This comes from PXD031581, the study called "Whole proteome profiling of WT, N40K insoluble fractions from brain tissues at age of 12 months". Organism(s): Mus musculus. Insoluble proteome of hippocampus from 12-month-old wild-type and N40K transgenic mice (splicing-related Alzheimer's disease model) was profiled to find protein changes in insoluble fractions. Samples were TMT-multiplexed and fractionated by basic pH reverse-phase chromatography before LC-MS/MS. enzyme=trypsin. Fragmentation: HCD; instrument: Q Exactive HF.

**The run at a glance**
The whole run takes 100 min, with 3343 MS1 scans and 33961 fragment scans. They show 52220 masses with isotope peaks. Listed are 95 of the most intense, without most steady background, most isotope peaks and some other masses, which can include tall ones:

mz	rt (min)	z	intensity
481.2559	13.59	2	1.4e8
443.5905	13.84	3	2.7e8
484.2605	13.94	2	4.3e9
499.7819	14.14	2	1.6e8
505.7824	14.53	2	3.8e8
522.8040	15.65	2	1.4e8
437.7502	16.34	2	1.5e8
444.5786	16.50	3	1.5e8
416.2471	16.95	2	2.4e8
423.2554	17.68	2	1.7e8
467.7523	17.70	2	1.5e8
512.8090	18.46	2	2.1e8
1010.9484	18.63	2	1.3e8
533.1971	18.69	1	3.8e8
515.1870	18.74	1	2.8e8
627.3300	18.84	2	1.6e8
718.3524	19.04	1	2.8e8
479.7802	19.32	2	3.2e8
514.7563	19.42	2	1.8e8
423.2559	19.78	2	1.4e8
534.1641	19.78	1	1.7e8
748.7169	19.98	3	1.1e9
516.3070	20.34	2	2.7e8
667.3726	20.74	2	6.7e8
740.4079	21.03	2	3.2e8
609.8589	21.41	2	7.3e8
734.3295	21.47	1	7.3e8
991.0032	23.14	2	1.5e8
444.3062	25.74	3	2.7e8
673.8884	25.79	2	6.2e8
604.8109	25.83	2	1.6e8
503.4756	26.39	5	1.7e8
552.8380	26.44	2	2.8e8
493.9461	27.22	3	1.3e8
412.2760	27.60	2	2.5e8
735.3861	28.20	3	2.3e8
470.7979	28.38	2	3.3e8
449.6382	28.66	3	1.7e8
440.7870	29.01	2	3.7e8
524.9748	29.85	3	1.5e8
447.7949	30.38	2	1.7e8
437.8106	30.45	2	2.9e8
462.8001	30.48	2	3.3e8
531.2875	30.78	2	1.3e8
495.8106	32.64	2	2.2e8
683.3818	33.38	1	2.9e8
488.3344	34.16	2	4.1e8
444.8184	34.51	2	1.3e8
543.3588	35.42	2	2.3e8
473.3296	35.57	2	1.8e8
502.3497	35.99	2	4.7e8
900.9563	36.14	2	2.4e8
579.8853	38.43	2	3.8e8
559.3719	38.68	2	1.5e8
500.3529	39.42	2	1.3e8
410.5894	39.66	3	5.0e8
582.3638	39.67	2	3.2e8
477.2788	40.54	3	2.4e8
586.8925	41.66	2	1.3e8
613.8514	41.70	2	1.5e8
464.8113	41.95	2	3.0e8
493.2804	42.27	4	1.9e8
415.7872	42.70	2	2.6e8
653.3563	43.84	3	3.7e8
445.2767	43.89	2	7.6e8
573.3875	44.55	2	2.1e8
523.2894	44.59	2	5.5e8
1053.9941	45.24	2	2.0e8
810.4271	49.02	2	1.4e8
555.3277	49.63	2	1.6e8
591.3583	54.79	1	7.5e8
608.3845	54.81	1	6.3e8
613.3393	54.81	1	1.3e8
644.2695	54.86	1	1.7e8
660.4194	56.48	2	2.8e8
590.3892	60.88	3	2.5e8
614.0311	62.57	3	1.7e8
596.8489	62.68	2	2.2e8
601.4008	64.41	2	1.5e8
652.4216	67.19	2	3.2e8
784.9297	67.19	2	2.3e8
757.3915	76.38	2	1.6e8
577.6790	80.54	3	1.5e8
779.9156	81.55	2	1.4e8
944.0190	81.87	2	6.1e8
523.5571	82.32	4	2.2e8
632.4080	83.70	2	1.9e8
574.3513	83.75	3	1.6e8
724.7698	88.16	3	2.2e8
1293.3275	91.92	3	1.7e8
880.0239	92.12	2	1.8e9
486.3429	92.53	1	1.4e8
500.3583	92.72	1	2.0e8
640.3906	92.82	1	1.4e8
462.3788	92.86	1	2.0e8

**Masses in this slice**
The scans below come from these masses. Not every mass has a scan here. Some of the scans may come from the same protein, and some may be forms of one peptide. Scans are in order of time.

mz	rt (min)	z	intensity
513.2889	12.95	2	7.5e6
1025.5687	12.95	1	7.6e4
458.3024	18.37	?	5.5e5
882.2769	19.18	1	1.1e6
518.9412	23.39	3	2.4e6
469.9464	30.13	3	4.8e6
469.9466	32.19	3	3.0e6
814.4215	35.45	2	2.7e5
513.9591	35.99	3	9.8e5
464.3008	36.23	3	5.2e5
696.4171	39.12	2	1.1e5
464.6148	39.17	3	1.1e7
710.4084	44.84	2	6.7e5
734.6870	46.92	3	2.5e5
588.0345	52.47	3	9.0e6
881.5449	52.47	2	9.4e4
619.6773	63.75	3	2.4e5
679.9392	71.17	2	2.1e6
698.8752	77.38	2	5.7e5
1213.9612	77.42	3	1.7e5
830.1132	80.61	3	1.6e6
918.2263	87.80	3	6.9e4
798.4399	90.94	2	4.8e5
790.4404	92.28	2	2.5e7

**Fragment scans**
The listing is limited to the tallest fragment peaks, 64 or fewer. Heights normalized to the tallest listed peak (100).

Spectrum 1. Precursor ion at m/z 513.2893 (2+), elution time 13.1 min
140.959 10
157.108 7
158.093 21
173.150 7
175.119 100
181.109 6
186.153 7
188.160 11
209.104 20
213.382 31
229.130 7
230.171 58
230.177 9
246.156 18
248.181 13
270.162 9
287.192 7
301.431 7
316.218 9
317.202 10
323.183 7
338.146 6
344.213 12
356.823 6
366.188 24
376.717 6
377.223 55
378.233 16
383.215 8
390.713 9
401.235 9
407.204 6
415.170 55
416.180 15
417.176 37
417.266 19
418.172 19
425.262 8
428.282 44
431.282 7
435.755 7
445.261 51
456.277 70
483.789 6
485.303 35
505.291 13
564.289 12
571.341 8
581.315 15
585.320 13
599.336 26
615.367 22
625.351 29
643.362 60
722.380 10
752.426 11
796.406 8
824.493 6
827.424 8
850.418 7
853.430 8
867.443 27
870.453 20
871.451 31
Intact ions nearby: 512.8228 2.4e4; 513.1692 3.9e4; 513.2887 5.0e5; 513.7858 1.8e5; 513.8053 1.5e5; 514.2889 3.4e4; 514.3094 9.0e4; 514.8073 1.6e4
Potential peptides:
1) (+229.16)-GGTPTHAR, 99%
Interpreted peaks: 157.108 y1-H2O; 158.093 y1-NH3; 175.119 y1; 229.130 y2-NH3; 230.171 cleaved tag; 246.156 y2; 287.192 b1; 316.218 a2; 344.213 b2; 366.188 y3-NH3; 383.215 y3; 390.713 b6(2+); 407.204 int(PTHA); 417.266 a3; 445.261 b3; 564.289 y5-NH3; 581.315 y5; 615.367 a5; 625.351 b5-H2O; 643.362 b5

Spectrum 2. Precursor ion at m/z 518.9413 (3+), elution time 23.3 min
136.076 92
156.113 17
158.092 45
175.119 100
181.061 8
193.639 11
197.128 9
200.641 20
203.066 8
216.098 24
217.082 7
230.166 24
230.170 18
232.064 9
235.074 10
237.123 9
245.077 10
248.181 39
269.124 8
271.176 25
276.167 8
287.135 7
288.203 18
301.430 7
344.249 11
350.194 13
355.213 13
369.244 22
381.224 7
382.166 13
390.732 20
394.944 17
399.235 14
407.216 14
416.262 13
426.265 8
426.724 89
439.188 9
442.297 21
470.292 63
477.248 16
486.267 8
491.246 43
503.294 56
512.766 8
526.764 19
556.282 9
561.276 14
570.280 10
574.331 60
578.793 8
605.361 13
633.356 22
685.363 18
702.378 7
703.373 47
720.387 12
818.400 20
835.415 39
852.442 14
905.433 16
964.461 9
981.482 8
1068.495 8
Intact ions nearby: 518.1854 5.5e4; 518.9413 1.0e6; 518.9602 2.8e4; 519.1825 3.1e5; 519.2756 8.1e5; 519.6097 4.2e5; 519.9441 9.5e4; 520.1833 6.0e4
Potential peptides:
1) (+229.16)-RTYSDEASQLR, 99%
Interpreted peaks: 136.076 imm Y; 158.092 y1-NH3; 175.119 y1; 193.639 b1(2+); 203.066 int(SD); 216.098 int(SQ); 217.082 int(DE-CO); 230.170 cleaved tag; 245.077 int(DE); 269.124 int(ASQ-H2O); 271.176 y2-NH3; 287.135 int(ASQ); 288.203 y2; 399.235 y3-NH3; 416.262 y3; 426.724 b5(2+); 470.292 b2-NH3; 486.267 y4-NH3; 491.246 b6(2+); 503.294 y4; 526.764 b7(2+); 561.276 b8-H2O(2+); 570.280 b8(2+); 574.331 y5; 633.356 b3-NH3; 685.363 y6-H2O; 703.373 y6; 720.387 b4-NH3; 818.400 y7; 835.415 b5-NH3; 852.442 b5; 905.433 y8; 964.461 b6-NH3; 981.482 b6; 1068.495 y9

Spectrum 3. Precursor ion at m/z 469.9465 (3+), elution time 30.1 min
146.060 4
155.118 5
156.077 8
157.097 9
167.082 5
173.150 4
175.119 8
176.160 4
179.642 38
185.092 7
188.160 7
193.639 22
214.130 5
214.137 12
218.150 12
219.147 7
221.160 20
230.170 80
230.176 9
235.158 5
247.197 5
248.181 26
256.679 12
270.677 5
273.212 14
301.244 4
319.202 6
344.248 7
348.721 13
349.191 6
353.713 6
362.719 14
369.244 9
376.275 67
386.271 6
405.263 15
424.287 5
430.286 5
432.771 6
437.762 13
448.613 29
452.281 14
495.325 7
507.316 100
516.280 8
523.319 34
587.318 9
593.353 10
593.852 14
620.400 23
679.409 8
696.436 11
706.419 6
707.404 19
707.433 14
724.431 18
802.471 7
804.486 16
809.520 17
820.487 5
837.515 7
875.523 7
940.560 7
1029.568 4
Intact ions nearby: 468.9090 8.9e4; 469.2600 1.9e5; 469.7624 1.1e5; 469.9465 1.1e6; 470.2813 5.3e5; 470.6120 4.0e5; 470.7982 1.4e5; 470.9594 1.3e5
Potential peptides:
1) (+229.16)-RM(+15.99)APSIMK(+229.16), 99%
Interpreted peaks: 193.639 b1(2+); 230.170 cleaved tag; 376.275 y1; 386.271 b1; 448.613 precursor-CH4SO(3+); 507.316 y2; 516.280 b2-NH3; 587.318 b3-NH3; 620.400 y3; 707.433 y4; 724.431 b5-CH4SO; 804.486 y5; 837.515 b6-CH4SO; 875.523 y6

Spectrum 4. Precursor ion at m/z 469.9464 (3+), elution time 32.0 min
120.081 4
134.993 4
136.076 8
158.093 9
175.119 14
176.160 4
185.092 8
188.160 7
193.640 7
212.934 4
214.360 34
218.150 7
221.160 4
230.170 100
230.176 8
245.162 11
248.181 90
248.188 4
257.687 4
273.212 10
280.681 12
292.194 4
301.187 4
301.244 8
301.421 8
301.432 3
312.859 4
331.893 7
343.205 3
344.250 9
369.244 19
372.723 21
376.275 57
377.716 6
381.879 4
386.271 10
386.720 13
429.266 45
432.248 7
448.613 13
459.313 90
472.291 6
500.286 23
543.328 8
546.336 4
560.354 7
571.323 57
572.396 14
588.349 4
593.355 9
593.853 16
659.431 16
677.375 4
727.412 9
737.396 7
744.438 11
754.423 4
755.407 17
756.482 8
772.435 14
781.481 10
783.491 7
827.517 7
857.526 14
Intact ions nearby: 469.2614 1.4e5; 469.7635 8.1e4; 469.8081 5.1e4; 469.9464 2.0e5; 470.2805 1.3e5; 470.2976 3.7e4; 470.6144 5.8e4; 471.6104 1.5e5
Same precursor as scan 3, but 2 min later. A modification may sit on another residue here, which would move the fragments between the two sites. Recurring here: that scan's b1, b1(2+) and y1.
Potential peptides:
1) (+229.16)-RMAPSIM(+15.99)K(+229.16), 99%
Interpreted peaks: 193.640 b1(2+); 230.170 cleaved tag; 343.205 b4(2+); 376.275 y1; 377.716 b5-H2O(2+); 386.271 b1; 386.720 b5(2+); 448.613 precursor-CH4SO(3+); 459.313 y2-CH4SO; 500.286 b2-NH3; 560.354 a3; 571.323 b3-NH3; 572.396 y3-CH4SO; 588.349 b3; 659.431 y4-CH4SO; 744.438 a5; 754.423 b5-H2O; 755.407 b5-NH3; 756.482 y5-CH4SO; 772.435 b5; 827.517 y6-CH4SO

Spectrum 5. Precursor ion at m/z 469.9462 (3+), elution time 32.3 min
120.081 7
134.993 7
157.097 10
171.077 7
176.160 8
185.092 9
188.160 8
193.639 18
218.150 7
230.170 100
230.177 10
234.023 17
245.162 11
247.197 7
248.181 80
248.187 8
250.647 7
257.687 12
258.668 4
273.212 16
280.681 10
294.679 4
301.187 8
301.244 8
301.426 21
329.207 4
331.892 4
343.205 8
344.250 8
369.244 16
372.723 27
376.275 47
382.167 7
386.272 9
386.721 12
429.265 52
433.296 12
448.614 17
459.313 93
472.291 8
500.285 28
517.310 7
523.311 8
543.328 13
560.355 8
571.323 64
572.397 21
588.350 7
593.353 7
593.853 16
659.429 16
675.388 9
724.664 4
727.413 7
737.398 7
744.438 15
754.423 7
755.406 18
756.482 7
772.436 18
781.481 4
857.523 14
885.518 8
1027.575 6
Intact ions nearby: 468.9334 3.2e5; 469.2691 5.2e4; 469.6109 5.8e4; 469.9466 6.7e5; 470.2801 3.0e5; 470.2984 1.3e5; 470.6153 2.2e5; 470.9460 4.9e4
Same precursor as scan 4 and at about the same time. The peaks in common include that scan's b1, b1(2+), b3, b4(2+), b5, b5(2+) and y1.
Potential peptides:
1) (+229.16)-RMAPSIM(+15.99)K(+229.16), 99%
Interpreted peaks: 193.639 b1(2+); 230.170 cleaved tag; 250.647 b2-NH3(2+); 294.679 b3(2+); 343.205 b4(2+); 376.275 y1; 386.272 b1; 386.721 b5(2+); 448.614 precursor-CH4SO(3+); 459.313 y2-CH4SO; 500.285 b2-NH3; 517.310 b2; 523.311 y2; 560.355 a3; 571.323 b3-NH3; 572.397 y3-CH4SO; 588.350 b3; 659.429 y4-CH4SO; 744.438 a5; 754.423 b5-H2O; 755.406 b5-NH3; 756.482 y5-CH4SO; 772.436 b5; 857.523 a6; 885.518 b6

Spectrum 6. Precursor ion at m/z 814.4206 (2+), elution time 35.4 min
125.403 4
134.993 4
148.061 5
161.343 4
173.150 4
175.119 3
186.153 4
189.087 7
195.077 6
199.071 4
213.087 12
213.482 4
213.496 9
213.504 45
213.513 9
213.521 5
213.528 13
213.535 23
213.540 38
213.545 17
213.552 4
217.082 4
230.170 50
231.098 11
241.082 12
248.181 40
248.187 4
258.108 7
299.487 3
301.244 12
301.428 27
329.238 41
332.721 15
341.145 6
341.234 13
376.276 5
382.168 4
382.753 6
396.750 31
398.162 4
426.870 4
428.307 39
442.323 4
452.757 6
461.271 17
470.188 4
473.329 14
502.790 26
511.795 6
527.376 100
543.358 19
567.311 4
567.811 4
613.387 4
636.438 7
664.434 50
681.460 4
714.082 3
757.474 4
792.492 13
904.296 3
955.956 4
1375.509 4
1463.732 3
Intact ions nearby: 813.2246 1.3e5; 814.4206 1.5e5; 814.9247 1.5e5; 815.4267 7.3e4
Potential peptides:
1) (+229.16)-VVVHQETEISEE, 75%
2) something else, 25%
Interpreted peaks: 148.061 y1; 230.170 cleaved tag; 301.244 a1; 329.238 b1; 428.307 b2; 452.757 b6-NH3(2+); 461.271 b6(2+); 502.790 b7-H2O(2+); 511.795 b7(2+); 527.376 b3; 567.311 b8-H2O(2+); 567.811 b8-H2O(2+) iso1; 636.438 a4; 664.434 b4; 792.492 b5

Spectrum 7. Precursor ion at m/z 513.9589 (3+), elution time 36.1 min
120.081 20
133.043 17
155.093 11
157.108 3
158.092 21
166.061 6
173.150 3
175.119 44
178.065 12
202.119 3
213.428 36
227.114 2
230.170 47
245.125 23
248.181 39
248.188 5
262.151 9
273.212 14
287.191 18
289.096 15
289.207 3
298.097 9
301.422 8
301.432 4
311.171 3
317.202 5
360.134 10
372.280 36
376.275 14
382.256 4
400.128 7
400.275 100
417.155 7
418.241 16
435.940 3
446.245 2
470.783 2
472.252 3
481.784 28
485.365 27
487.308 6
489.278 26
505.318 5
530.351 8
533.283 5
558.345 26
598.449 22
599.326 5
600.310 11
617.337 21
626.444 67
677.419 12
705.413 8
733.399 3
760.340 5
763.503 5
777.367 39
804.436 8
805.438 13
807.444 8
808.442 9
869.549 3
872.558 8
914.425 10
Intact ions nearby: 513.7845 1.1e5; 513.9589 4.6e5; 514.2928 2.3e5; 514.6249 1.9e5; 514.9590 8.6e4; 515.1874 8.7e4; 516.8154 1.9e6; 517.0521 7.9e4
Potential peptides:
1) (+229.16)-GLLIHC(+57.02)QAGVSR, 99%
Interpreted peaks: 133.043 imm C(cam); 157.108 y1-H2O; 158.092 y1-NH3; 175.119 y1; 230.170 cleaved tag; 245.125 y2-NH3; 262.151 y2; 287.191 b1; 289.096 int(C(+57.02)Q); 298.097 int(HC(+57.02)); 360.134 int(C(+57.02)QA); 372.280 a2; 382.256 b5(2+); 400.275 b2; 417.155 int(C(+57.02)QAG); 418.241 y4; 472.252 y5-NH3; 485.365 a3; 489.278 y5; 598.449 a4; 599.326 y6-H2O; 600.310 y6-NH3; 617.337 y6; 626.444 b4; 760.340 y7-NH3; 763.503 b5; 777.367 y7; 914.425 y8

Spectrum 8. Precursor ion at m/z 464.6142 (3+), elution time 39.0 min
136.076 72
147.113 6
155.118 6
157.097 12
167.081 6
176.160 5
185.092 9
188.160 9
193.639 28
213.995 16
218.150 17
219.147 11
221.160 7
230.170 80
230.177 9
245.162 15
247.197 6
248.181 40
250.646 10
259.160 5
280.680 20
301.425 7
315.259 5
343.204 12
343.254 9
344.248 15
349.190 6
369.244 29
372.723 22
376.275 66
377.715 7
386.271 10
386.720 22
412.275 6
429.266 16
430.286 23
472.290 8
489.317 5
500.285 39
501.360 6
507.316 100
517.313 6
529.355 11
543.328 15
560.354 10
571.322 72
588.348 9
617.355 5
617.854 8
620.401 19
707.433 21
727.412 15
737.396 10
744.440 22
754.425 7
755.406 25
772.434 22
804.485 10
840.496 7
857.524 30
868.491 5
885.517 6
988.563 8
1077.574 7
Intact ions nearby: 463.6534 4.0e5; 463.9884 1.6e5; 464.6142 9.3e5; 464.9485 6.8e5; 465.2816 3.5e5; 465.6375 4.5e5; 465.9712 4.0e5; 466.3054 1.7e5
Relative to scan 5, this peptide measures about 16.00 Da lighter. The peaks in common include scan 5's b1(2+), b2, b3, b4(2+), b5, b5(2+), b6 and y1. Shifted by that mass: scan 5's y2 to 507.316.
Potential peptides:
1) (+229.16)-RMAPSIMK(+229.16), 99%
Interpreted peaks: 157.097 int(PS-CO); 167.081 int(PS-H2O); 185.092 int(PS); 193.639 b1(2+); 230.170 cleaved tag; 250.646 b2-NH3(2+); 259.160 b2(2+); 343.204 b4(2+); 376.275 y1; 377.715 b5-H2O(2+); 386.271 b1; 386.720 b5(2+); 489.317 a2; 500.285 b2-NH3; 507.316 y2; 517.313 b2; 560.354 a3; 571.322 b3-NH3; 588.348 b3; 620.401 y3; 707.433 y4; 744.440 a5; 754.425 b5-H2O; 755.406 b5-NH3; 772.434 b5; 804.485 y5; 857.524 a6; 868.491 b6-NH3; 885.517 b6

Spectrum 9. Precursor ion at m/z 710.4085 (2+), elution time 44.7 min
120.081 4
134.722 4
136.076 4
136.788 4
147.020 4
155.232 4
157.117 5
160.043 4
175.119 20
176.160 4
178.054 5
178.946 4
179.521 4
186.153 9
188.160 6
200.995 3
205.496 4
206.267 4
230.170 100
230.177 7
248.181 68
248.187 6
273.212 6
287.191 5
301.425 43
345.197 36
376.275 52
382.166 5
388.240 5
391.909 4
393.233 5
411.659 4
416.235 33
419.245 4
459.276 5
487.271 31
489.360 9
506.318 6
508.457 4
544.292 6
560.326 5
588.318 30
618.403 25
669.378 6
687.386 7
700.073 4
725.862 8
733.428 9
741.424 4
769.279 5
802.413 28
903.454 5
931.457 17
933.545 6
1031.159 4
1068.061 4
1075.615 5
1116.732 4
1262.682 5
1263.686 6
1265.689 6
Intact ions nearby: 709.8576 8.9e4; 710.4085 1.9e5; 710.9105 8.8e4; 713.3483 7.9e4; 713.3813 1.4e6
Potential peptides:
1) (+229.16)-N(+0.98)AATVDELK(+229.16), 99%
Interpreted peaks: 230.170 cleaved tag; 345.197 b1; 376.275 y1; 388.240 a2; 416.235 b2; 459.276 a3; 487.271 b3; 489.360 y2; 560.326 a4; 588.318 b4; 618.403 y3; 669.378 b5-H2O; 687.386 b5; 733.428 y4; 802.413 b6; 931.457 b7; 933.545 y6; 1075.615 y8

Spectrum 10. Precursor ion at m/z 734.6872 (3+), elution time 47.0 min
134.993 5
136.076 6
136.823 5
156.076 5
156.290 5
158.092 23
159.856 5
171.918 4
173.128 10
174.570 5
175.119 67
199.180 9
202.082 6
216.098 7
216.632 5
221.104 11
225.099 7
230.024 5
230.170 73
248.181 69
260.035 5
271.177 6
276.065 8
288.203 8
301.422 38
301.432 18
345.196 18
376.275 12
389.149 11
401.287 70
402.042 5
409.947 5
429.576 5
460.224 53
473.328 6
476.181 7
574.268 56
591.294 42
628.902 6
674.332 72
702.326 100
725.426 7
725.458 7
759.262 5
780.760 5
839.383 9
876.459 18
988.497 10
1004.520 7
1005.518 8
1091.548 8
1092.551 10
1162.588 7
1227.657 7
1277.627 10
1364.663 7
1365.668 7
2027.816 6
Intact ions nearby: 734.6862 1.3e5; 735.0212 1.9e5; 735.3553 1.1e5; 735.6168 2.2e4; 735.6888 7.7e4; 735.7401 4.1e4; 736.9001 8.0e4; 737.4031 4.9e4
Potential peptides:
1) (+229.16)-DDNQHSNASQSLC(+57.02)DIIR, 99%
Interpreted peaks: 158.092 y1-NH3; 175.119 y1; 202.082 int(SN); 216.098 int(SQ); 225.099 int(HS); 230.170 cleaved tag; 271.177 y2-NH3; 276.065 int(C(+57.02)D); 288.203 y2; 345.196 b1; 389.149 int(LC(+57.02)D); 401.287 y3; 460.224 b2; 476.181 int(SLC(+57.02)D); 574.268 b3; 674.332 a4; 702.326 b4; 839.383 b5; 876.459 y7; 1004.520 y8; 1005.518 y8 iso1; 1091.548 y9; 1092.551 y9 iso1; 1162.588 y10

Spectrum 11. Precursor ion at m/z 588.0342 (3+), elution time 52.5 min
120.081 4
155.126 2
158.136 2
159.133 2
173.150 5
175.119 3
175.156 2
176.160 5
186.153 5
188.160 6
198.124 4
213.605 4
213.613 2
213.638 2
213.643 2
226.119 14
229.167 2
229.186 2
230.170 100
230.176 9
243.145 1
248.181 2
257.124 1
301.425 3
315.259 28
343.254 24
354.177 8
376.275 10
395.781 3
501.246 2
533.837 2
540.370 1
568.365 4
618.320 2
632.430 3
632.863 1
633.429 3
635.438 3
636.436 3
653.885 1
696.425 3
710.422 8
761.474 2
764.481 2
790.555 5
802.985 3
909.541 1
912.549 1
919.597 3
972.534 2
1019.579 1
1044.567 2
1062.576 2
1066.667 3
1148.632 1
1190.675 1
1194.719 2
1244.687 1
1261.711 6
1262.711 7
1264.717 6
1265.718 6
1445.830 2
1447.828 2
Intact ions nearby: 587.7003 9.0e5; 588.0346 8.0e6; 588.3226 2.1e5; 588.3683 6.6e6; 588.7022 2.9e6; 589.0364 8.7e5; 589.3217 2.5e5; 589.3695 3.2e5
Potential peptides:
1) (+229.16)-LPQQFEGK(+229.16)K(+229.16), 99%
Interpreted peaks: 120.081 imm F; 230.170 cleaved tag; 315.259 a1; 343.254 b1; 354.177 int(PQQ); 376.275 y1; 395.781 y3(2+); 501.246 int(PQQF); 533.837 y5(2+); 540.370 a3; 568.365 b3; 696.425 b4; 710.422 y8(2+); 790.555 y3; 919.597 y4; 972.534 b6; 1066.667 y5; 1194.719 y6

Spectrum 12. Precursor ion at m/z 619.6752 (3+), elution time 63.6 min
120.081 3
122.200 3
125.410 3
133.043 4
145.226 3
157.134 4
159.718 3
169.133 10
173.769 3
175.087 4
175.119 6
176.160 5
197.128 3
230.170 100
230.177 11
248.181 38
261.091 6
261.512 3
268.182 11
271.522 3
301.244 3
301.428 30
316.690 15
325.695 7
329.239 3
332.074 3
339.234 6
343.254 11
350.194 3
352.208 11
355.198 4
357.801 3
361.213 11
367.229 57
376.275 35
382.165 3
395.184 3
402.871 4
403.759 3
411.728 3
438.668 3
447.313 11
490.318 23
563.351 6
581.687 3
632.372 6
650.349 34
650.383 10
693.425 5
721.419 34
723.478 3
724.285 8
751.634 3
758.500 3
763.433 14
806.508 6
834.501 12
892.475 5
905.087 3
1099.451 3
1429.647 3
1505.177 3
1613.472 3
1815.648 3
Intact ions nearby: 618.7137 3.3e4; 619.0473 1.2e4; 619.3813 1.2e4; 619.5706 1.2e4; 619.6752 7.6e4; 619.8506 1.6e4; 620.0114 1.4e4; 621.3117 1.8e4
Potential peptides:
1) (+229.16)-HPVSALMEIC(+57.02)NK(+229.16), 99%
Interpreted peaks: 133.043 imm C(cam); 169.133 int(PV-CO); 197.128 int(PV); 230.170 cleaved tag; 261.091 int(ME); 316.690 b4-H2O(2+); 325.695 b4(2+); 339.234 a1; 352.208 b5-H2O(2+); 355.198 int(PVSA); 361.213 b5(2+); 367.229 b1; 376.275 y1; 490.318 y2; 563.351 b3; 632.372 b4-H2O; 650.349 y3; 650.383 b4; 693.425 a5; 721.419 b5; 763.433 y4; 806.508 a6; 834.501 b6; 892.475 y5

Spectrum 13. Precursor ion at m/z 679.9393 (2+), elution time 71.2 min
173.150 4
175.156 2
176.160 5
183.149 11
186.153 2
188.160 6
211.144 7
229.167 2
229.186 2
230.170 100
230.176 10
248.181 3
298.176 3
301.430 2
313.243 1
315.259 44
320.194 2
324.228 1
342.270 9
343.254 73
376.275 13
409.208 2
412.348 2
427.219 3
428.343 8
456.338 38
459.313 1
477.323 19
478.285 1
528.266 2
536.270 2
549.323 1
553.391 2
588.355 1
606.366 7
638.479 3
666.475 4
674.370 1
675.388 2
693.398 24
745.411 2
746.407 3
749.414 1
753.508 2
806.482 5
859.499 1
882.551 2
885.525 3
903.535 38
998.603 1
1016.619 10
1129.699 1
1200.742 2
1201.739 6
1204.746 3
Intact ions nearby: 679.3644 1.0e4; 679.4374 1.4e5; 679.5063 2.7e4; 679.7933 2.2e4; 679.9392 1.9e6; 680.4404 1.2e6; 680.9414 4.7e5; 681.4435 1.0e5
Potential peptides:
1) (+229.16)-ILPISETK(+229.16), 99%
Interpreted peaks: 183.149 int(LP-CO); 211.144 int(LP); 230.170 cleaved tag; 298.176 int(PIS); 315.259 a1; 324.228 int(LPI); 343.254 b1; 376.275 y1; 427.219 int(PISE); 428.343 a2; 456.338 b2; 459.313 y2-H2O; 477.323 y2; 528.266 int(PISET); 553.391 b3; 588.355 y3-H2O; 606.366 y3; 638.479 a4; 666.475 b4; 675.388 y4-H2O; 693.398 y4; 753.508 b5; 806.482 y5; 882.551 b6; 885.525 y6-H2O; 903.535 y6; 998.603 y7-H2O; 1016.619 y7

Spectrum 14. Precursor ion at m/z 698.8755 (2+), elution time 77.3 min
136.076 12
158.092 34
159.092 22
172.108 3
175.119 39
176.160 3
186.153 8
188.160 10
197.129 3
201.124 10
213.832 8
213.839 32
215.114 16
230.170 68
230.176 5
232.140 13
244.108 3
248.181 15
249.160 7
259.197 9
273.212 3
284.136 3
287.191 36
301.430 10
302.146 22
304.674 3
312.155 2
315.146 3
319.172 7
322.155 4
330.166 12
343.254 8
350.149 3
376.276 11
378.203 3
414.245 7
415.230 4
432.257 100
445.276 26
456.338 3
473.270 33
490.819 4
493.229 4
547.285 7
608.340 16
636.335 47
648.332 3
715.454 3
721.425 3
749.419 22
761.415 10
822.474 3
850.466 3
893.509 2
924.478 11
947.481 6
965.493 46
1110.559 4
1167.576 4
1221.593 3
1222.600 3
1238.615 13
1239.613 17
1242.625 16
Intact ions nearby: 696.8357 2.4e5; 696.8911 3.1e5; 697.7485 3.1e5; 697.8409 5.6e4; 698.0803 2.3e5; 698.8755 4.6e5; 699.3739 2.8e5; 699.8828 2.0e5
Potential peptides:
1) (+229.16)-GWYLTDLSGR, 99%
Interpreted peaks: 136.076 imm Y; 158.092 y1-NH3; 159.092 imm W; 175.119 y1; 201.124 int(LS); 215.114 y2-NH3; 230.170 cleaved tag; 232.140 y2; 259.197 a1; 287.191 b1; 302.146 y3-NH3; 312.155 int(LTD-H2O); 319.172 y3; 322.155 int(WY-CO); 330.166 int(LTD); 350.149 int(WY); 378.203 int(YLT); 414.245 y4-H2O; 415.230 y4-NH3; 432.257 y4; 445.276 a2; 473.270 b2; 493.229 int(YLTD); 547.285 y5; 608.340 a3; 636.335 b3; 648.332 y6; 721.425 a4; 749.419 b4; 761.415 y7; 822.474 a5; 850.466 b5; 924.478 y8; 947.481 b6-H2O; 965.493 b6; 1110.559 y9

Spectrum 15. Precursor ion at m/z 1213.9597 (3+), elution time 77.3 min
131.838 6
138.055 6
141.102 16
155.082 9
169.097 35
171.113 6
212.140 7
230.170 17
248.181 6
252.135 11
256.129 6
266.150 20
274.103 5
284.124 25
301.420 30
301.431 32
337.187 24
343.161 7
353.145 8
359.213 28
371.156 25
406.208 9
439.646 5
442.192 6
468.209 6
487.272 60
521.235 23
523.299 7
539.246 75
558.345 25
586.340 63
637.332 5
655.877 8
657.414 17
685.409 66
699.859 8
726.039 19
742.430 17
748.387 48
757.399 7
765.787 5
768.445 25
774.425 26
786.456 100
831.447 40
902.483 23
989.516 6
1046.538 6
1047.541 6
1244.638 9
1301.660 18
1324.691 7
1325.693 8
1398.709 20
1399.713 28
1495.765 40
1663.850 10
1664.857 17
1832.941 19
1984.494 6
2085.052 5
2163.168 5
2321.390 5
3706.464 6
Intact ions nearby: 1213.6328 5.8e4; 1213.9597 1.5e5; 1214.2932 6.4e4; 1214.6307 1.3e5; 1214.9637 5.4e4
Potential peptides:
1) (+229.16)-EQVVTPPAASDIPADSPAPAPPGPTGSAGPPGPPGPR via the M+1 peak, 90%
Interpreted peaks: 141.102 int(PA-CO); 155.082 int(PG); 169.097 int(PA); 230.170 cleaved tag; 252.135 int(PPG); 256.129 int(SPA); 266.150 int(PPA); 274.103 int(ASD); 284.124 int(PAD); 337.187 int(PPAA); 343.161 int(PTGS); 359.213 b1; 371.156 int(PADS); 406.208 int(PGPPG); 442.192 int(PAASD); 468.209 int(PADSP); 487.272 b2; 523.299 y5; 539.246 int(PPAASD); 558.345 a3; 586.340 b3; 657.414 a4; 685.409 b4; 699.859 y16(2+); 748.387 y17(2+); 757.399 y8-NH3; 768.445 b5-H2O; 774.425 y8; 786.456 b5; 831.447 y9; 902.483 y10; 989.516 y11; 1046.538 y12; 1047.541 y12 iso1; 1244.638 y14; 1301.660 y15; 1324.691 b11; 1325.693 b11 iso1; 1398.709 y16; 1399.713 y16 iso1; 1495.765 y17; 1663.850 y19; 1664.857 y19 iso1

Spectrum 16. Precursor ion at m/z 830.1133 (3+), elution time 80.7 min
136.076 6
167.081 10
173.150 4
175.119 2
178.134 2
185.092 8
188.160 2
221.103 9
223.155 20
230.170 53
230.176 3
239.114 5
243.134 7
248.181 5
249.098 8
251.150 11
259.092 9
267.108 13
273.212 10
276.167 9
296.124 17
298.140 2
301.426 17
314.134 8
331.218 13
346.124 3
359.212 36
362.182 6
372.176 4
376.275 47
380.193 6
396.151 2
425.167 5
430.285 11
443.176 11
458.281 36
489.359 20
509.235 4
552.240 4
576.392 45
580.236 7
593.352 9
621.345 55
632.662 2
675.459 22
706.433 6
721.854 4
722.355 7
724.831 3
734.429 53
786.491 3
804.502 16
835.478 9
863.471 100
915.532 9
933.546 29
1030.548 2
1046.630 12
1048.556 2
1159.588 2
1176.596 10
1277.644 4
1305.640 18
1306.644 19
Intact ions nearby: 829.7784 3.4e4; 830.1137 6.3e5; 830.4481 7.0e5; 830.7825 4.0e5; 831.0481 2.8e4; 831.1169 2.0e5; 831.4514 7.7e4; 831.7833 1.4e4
Potential peptides:
1) (+229.16)-EVYLEPSEEHIEEVSLK(+229.16), 99%
Interpreted peaks: 136.076 imm Y; 167.081 int(PS-H2O); 185.092 int(PS); 223.155 int(HI-CO); 230.170 cleaved tag; 239.114 int(EH-CO); 243.134 int(LE); 249.098 int(EH-H2O); 251.150 int(HI); 259.092 int(EE); 267.108 int(EH); 296.124 int(EPS-H2O); 314.134 int(EPS); 331.218 a1; 346.124 int(SEE); 359.212 b1; 362.182 int(EHI-H2O); 372.176 int(IEE); 376.275 y1; 380.193 int(EHI); 396.151 int(EEH); 430.285 a2; 443.176 int(EPSE); 458.281 b2; 489.359 y2; 509.235 int(EEHI); 576.392 y3; 580.236 int(PSEEH); 593.352 a3; 621.345 b3; 675.459 y4; 706.433 a4; 721.854 b10(2+); 722.355 b10(2+) iso1; 734.429 b4; 786.491 y5-H2O; 804.502 y5; 835.478 a5; 863.471 b5; 915.532 y6-H2O; 933.546 y6; 1046.630 y7; 1176.596 b8; 1277.644 a9; 1305.640 b9; 1306.644 b9 iso1

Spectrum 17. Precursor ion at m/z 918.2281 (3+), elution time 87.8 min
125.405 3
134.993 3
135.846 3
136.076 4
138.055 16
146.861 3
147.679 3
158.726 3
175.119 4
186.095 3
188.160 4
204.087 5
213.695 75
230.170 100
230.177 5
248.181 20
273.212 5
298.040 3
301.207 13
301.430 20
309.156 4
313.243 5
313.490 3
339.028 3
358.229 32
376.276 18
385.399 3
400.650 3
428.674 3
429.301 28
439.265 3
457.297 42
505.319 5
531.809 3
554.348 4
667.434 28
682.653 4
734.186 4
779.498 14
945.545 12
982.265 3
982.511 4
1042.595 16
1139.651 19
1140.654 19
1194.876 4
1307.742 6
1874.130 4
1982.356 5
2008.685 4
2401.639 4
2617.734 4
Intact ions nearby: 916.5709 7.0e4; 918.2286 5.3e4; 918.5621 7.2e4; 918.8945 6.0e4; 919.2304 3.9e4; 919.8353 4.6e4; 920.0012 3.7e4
Potential peptides:
1) (+229.16)-AGVPLPPNLK(+229.16)PAPPPTIEEK(+229.16), 99%
Interpreted peaks: 230.170 cleaved tag; 273.212 a1; 301.207 b1; 309.156 int(PPN); 358.229 b2; 376.276 y1; 429.301 a3; 457.297 b3; 505.319 y2; 554.348 b4; 667.434 b5; 779.498 int(PPNLK(+229.16)); 945.545 y6; 1042.595 y7; 1139.651 y8; 1140.654 y8 iso1; 1307.742 y10; 1874.130 y13-H2O

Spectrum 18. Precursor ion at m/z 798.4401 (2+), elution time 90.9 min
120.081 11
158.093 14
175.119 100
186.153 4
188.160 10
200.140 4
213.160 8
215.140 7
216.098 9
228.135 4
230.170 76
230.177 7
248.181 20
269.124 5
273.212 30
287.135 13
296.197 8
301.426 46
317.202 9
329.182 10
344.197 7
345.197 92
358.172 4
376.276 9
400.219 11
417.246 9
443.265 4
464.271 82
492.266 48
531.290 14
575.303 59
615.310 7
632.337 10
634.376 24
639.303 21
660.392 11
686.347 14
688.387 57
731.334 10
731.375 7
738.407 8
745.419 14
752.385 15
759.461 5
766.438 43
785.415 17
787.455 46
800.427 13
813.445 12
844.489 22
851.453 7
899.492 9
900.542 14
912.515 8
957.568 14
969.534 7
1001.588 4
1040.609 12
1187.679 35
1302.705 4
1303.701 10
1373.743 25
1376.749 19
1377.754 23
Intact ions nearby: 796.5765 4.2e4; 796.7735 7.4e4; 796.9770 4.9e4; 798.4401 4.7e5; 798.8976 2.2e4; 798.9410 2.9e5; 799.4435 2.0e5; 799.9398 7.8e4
Potential peptides:
1) (+229.16)-DFM(+15.99)IVLTNLER, 99%
Interpreted peaks: 120.081 imm F; 158.093 y1-NH3; 175.119 y1; 230.170 cleaved tag; 287.135 y2-NH3; 317.202 a1; 329.182 int(LTN); 345.197 b1; 400.219 y3-NH3; 417.246 y3; 464.271 a2; 492.266 b2; 531.290 y4; 575.303 b3-CH4SO; 615.310 y5-NH3; 632.337 y5; 639.303 b3; 688.387 b4-CH4SO; 745.419 y6; 752.385 b4; 766.438 precursor-CH4SO(2+); 787.455 b5-CH4SO; 844.489 y7; 851.453 b5; 900.542 b6-CH4SO; 957.568 y8; 1001.588 b7-CH4SO; 1040.609 y9-CH4SO; 1187.679 y10-CH4SO

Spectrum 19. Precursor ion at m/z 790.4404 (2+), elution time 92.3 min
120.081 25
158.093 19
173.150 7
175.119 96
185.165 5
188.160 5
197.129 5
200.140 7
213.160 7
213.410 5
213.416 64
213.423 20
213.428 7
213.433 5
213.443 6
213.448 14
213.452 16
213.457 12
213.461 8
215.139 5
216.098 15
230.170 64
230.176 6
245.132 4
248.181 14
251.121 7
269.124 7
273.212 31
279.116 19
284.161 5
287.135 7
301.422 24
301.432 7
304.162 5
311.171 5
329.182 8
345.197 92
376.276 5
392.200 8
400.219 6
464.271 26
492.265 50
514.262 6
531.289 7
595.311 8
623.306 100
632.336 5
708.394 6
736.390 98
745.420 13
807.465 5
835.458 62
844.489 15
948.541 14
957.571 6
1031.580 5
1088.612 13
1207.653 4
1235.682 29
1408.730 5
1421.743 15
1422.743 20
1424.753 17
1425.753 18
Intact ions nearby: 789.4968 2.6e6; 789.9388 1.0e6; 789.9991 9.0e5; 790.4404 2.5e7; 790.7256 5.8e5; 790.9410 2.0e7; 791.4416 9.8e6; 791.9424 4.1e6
Relative to scan 18, this peptide measures about 16.00 Da lighter. Recurring here: scan 18's b1, b2, y1, y4, y5, y6, y7 and y8. Moved by the same mass: that scan's b3 to 623.306, b4 to 736.390, b5 to 835.458.
Potential peptides:
1) (+229.16)-DFMIVLTNLER, 99%
Interpreted peaks: 120.081 imm F; 158.093 y1-NH3; 175.119 y1; 185.165 int(IV-CO); 197.129 int(LT-H2O); 213.160 int(IV); 215.139 int(LT); 216.098 int(TN); 230.170 cleaved tag; 245.132 int(MI); 251.121 int(FM-CO); 279.116 int(FM); 287.135 y2-NH3; 304.162 y2; 311.171 int(LTN-H2O); 329.182 int(LTN); 345.197 b1; 392.200 int(FMI); 400.219 y3-NH3; 464.271 a2; 492.265 b2; 514.262 y4-NH3; 531.289 y4; 595.311 a3; 623.306 b3; 632.336 y5; 708.394 a4; 736.390 b4; 745.420 y6; 807.465 a5; 835.458 b5; 844.489 y7; 948.541 b6; 957.571 y8; 1031.580 b7-H2O; 1088.612 y9; 1235.682 y10

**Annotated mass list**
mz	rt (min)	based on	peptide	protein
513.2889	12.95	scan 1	(+229.16)-GGTPTHAR	Lama2
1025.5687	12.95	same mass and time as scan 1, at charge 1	(+229.16)-GGTPTHAR	Lama2
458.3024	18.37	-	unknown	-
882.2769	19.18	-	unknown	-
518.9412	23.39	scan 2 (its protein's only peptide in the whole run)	(+229.16)-RTYSDEASQLR	Rab11fip5 (rests on one peptide)
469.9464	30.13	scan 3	(+229.16)-RM(+15.99)APSIMK(+229.16)	Sdcbp
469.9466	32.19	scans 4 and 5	(+229.16)-RMAPSIM(+15.99)K(+229.16)	Sdcbp
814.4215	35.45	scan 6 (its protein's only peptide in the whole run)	(+229.16)-VVVHQETEISEE (uncertain)	Epb41, if the peptide is right (rests on one peptide)
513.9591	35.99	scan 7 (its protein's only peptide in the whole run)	(+229.16)-GLLIHC(+57.02)QAGVSR	Dusp10 (rests on one peptide)
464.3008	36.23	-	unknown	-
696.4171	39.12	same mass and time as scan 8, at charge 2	(+229.16)-RMAPSIMK(+229.16)	Sdcbp
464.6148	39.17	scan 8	(+229.16)-RMAPSIMK(+229.16)	Sdcbp
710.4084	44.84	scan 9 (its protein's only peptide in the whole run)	(+229.16)-N(+0.98)AATVDELK(+229.16)	Sgip1 (rests on one peptide)
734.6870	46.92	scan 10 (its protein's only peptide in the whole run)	(+229.16)-DDNQHSNASQSLC(+57.02)DIIR	Ppp6r1 (rests on one peptide)
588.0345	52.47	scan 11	(+229.16)-LPQQFEGK(+229.16)K(+229.16)	Lama2
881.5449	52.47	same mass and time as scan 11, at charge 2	(+229.16)-LPQQFEGK(+229.16)K(+229.16)	Lama2
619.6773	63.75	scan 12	(+229.16)-HPVSALMEIC(+57.02)NK(+229.16)	Son
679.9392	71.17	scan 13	(+229.16)-ILPISETK(+229.16)	Son
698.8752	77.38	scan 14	(+229.16)-GWYLTDLSGR	Lama2
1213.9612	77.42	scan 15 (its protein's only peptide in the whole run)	(+229.16)-EQVVTPPAASDIPADSPAPAPPGPTGSAGPPGPPGPR via the M+1 peak	Sgip1 (rests on one peptide)
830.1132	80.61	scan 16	(+229.16)-EVYLEPSEEHIEEVSLK(+229.16)	Lama2
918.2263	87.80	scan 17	(+229.16)-AGVPLPPNLK(+229.16)PAPPPTIEEK(+229.16)	Son
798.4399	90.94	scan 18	(+229.16)-DFM(+15.99)IVLTNLER	Lama2
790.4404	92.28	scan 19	(+229.16)-DFMIVLTNLER	Lama2

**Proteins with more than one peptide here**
- Scans 1, 11, 14, 16, 18 and 19: 5 peptides of Laminin subunit alpha-2 (Lama2, Q60675). These scans cover residues 538-547, 636-652, 669-679, 1233-1241 and 1274-1281 of its 3118 residues.
- Scans 9 and 15: 2 peptides of SH3-containing GRB2-like protein 3-interacting protein 1 (Sgip1, Q8VD37). These scans cover residues 132-140 and 331-367 of its 806 residues.
- Scans 12, 13 and 17: 3 peptides of Protein SON (Son, Q9QX47). These scans cover residues 1595-1602, 2091-2110 and 2389-2400 of its 2444 residues.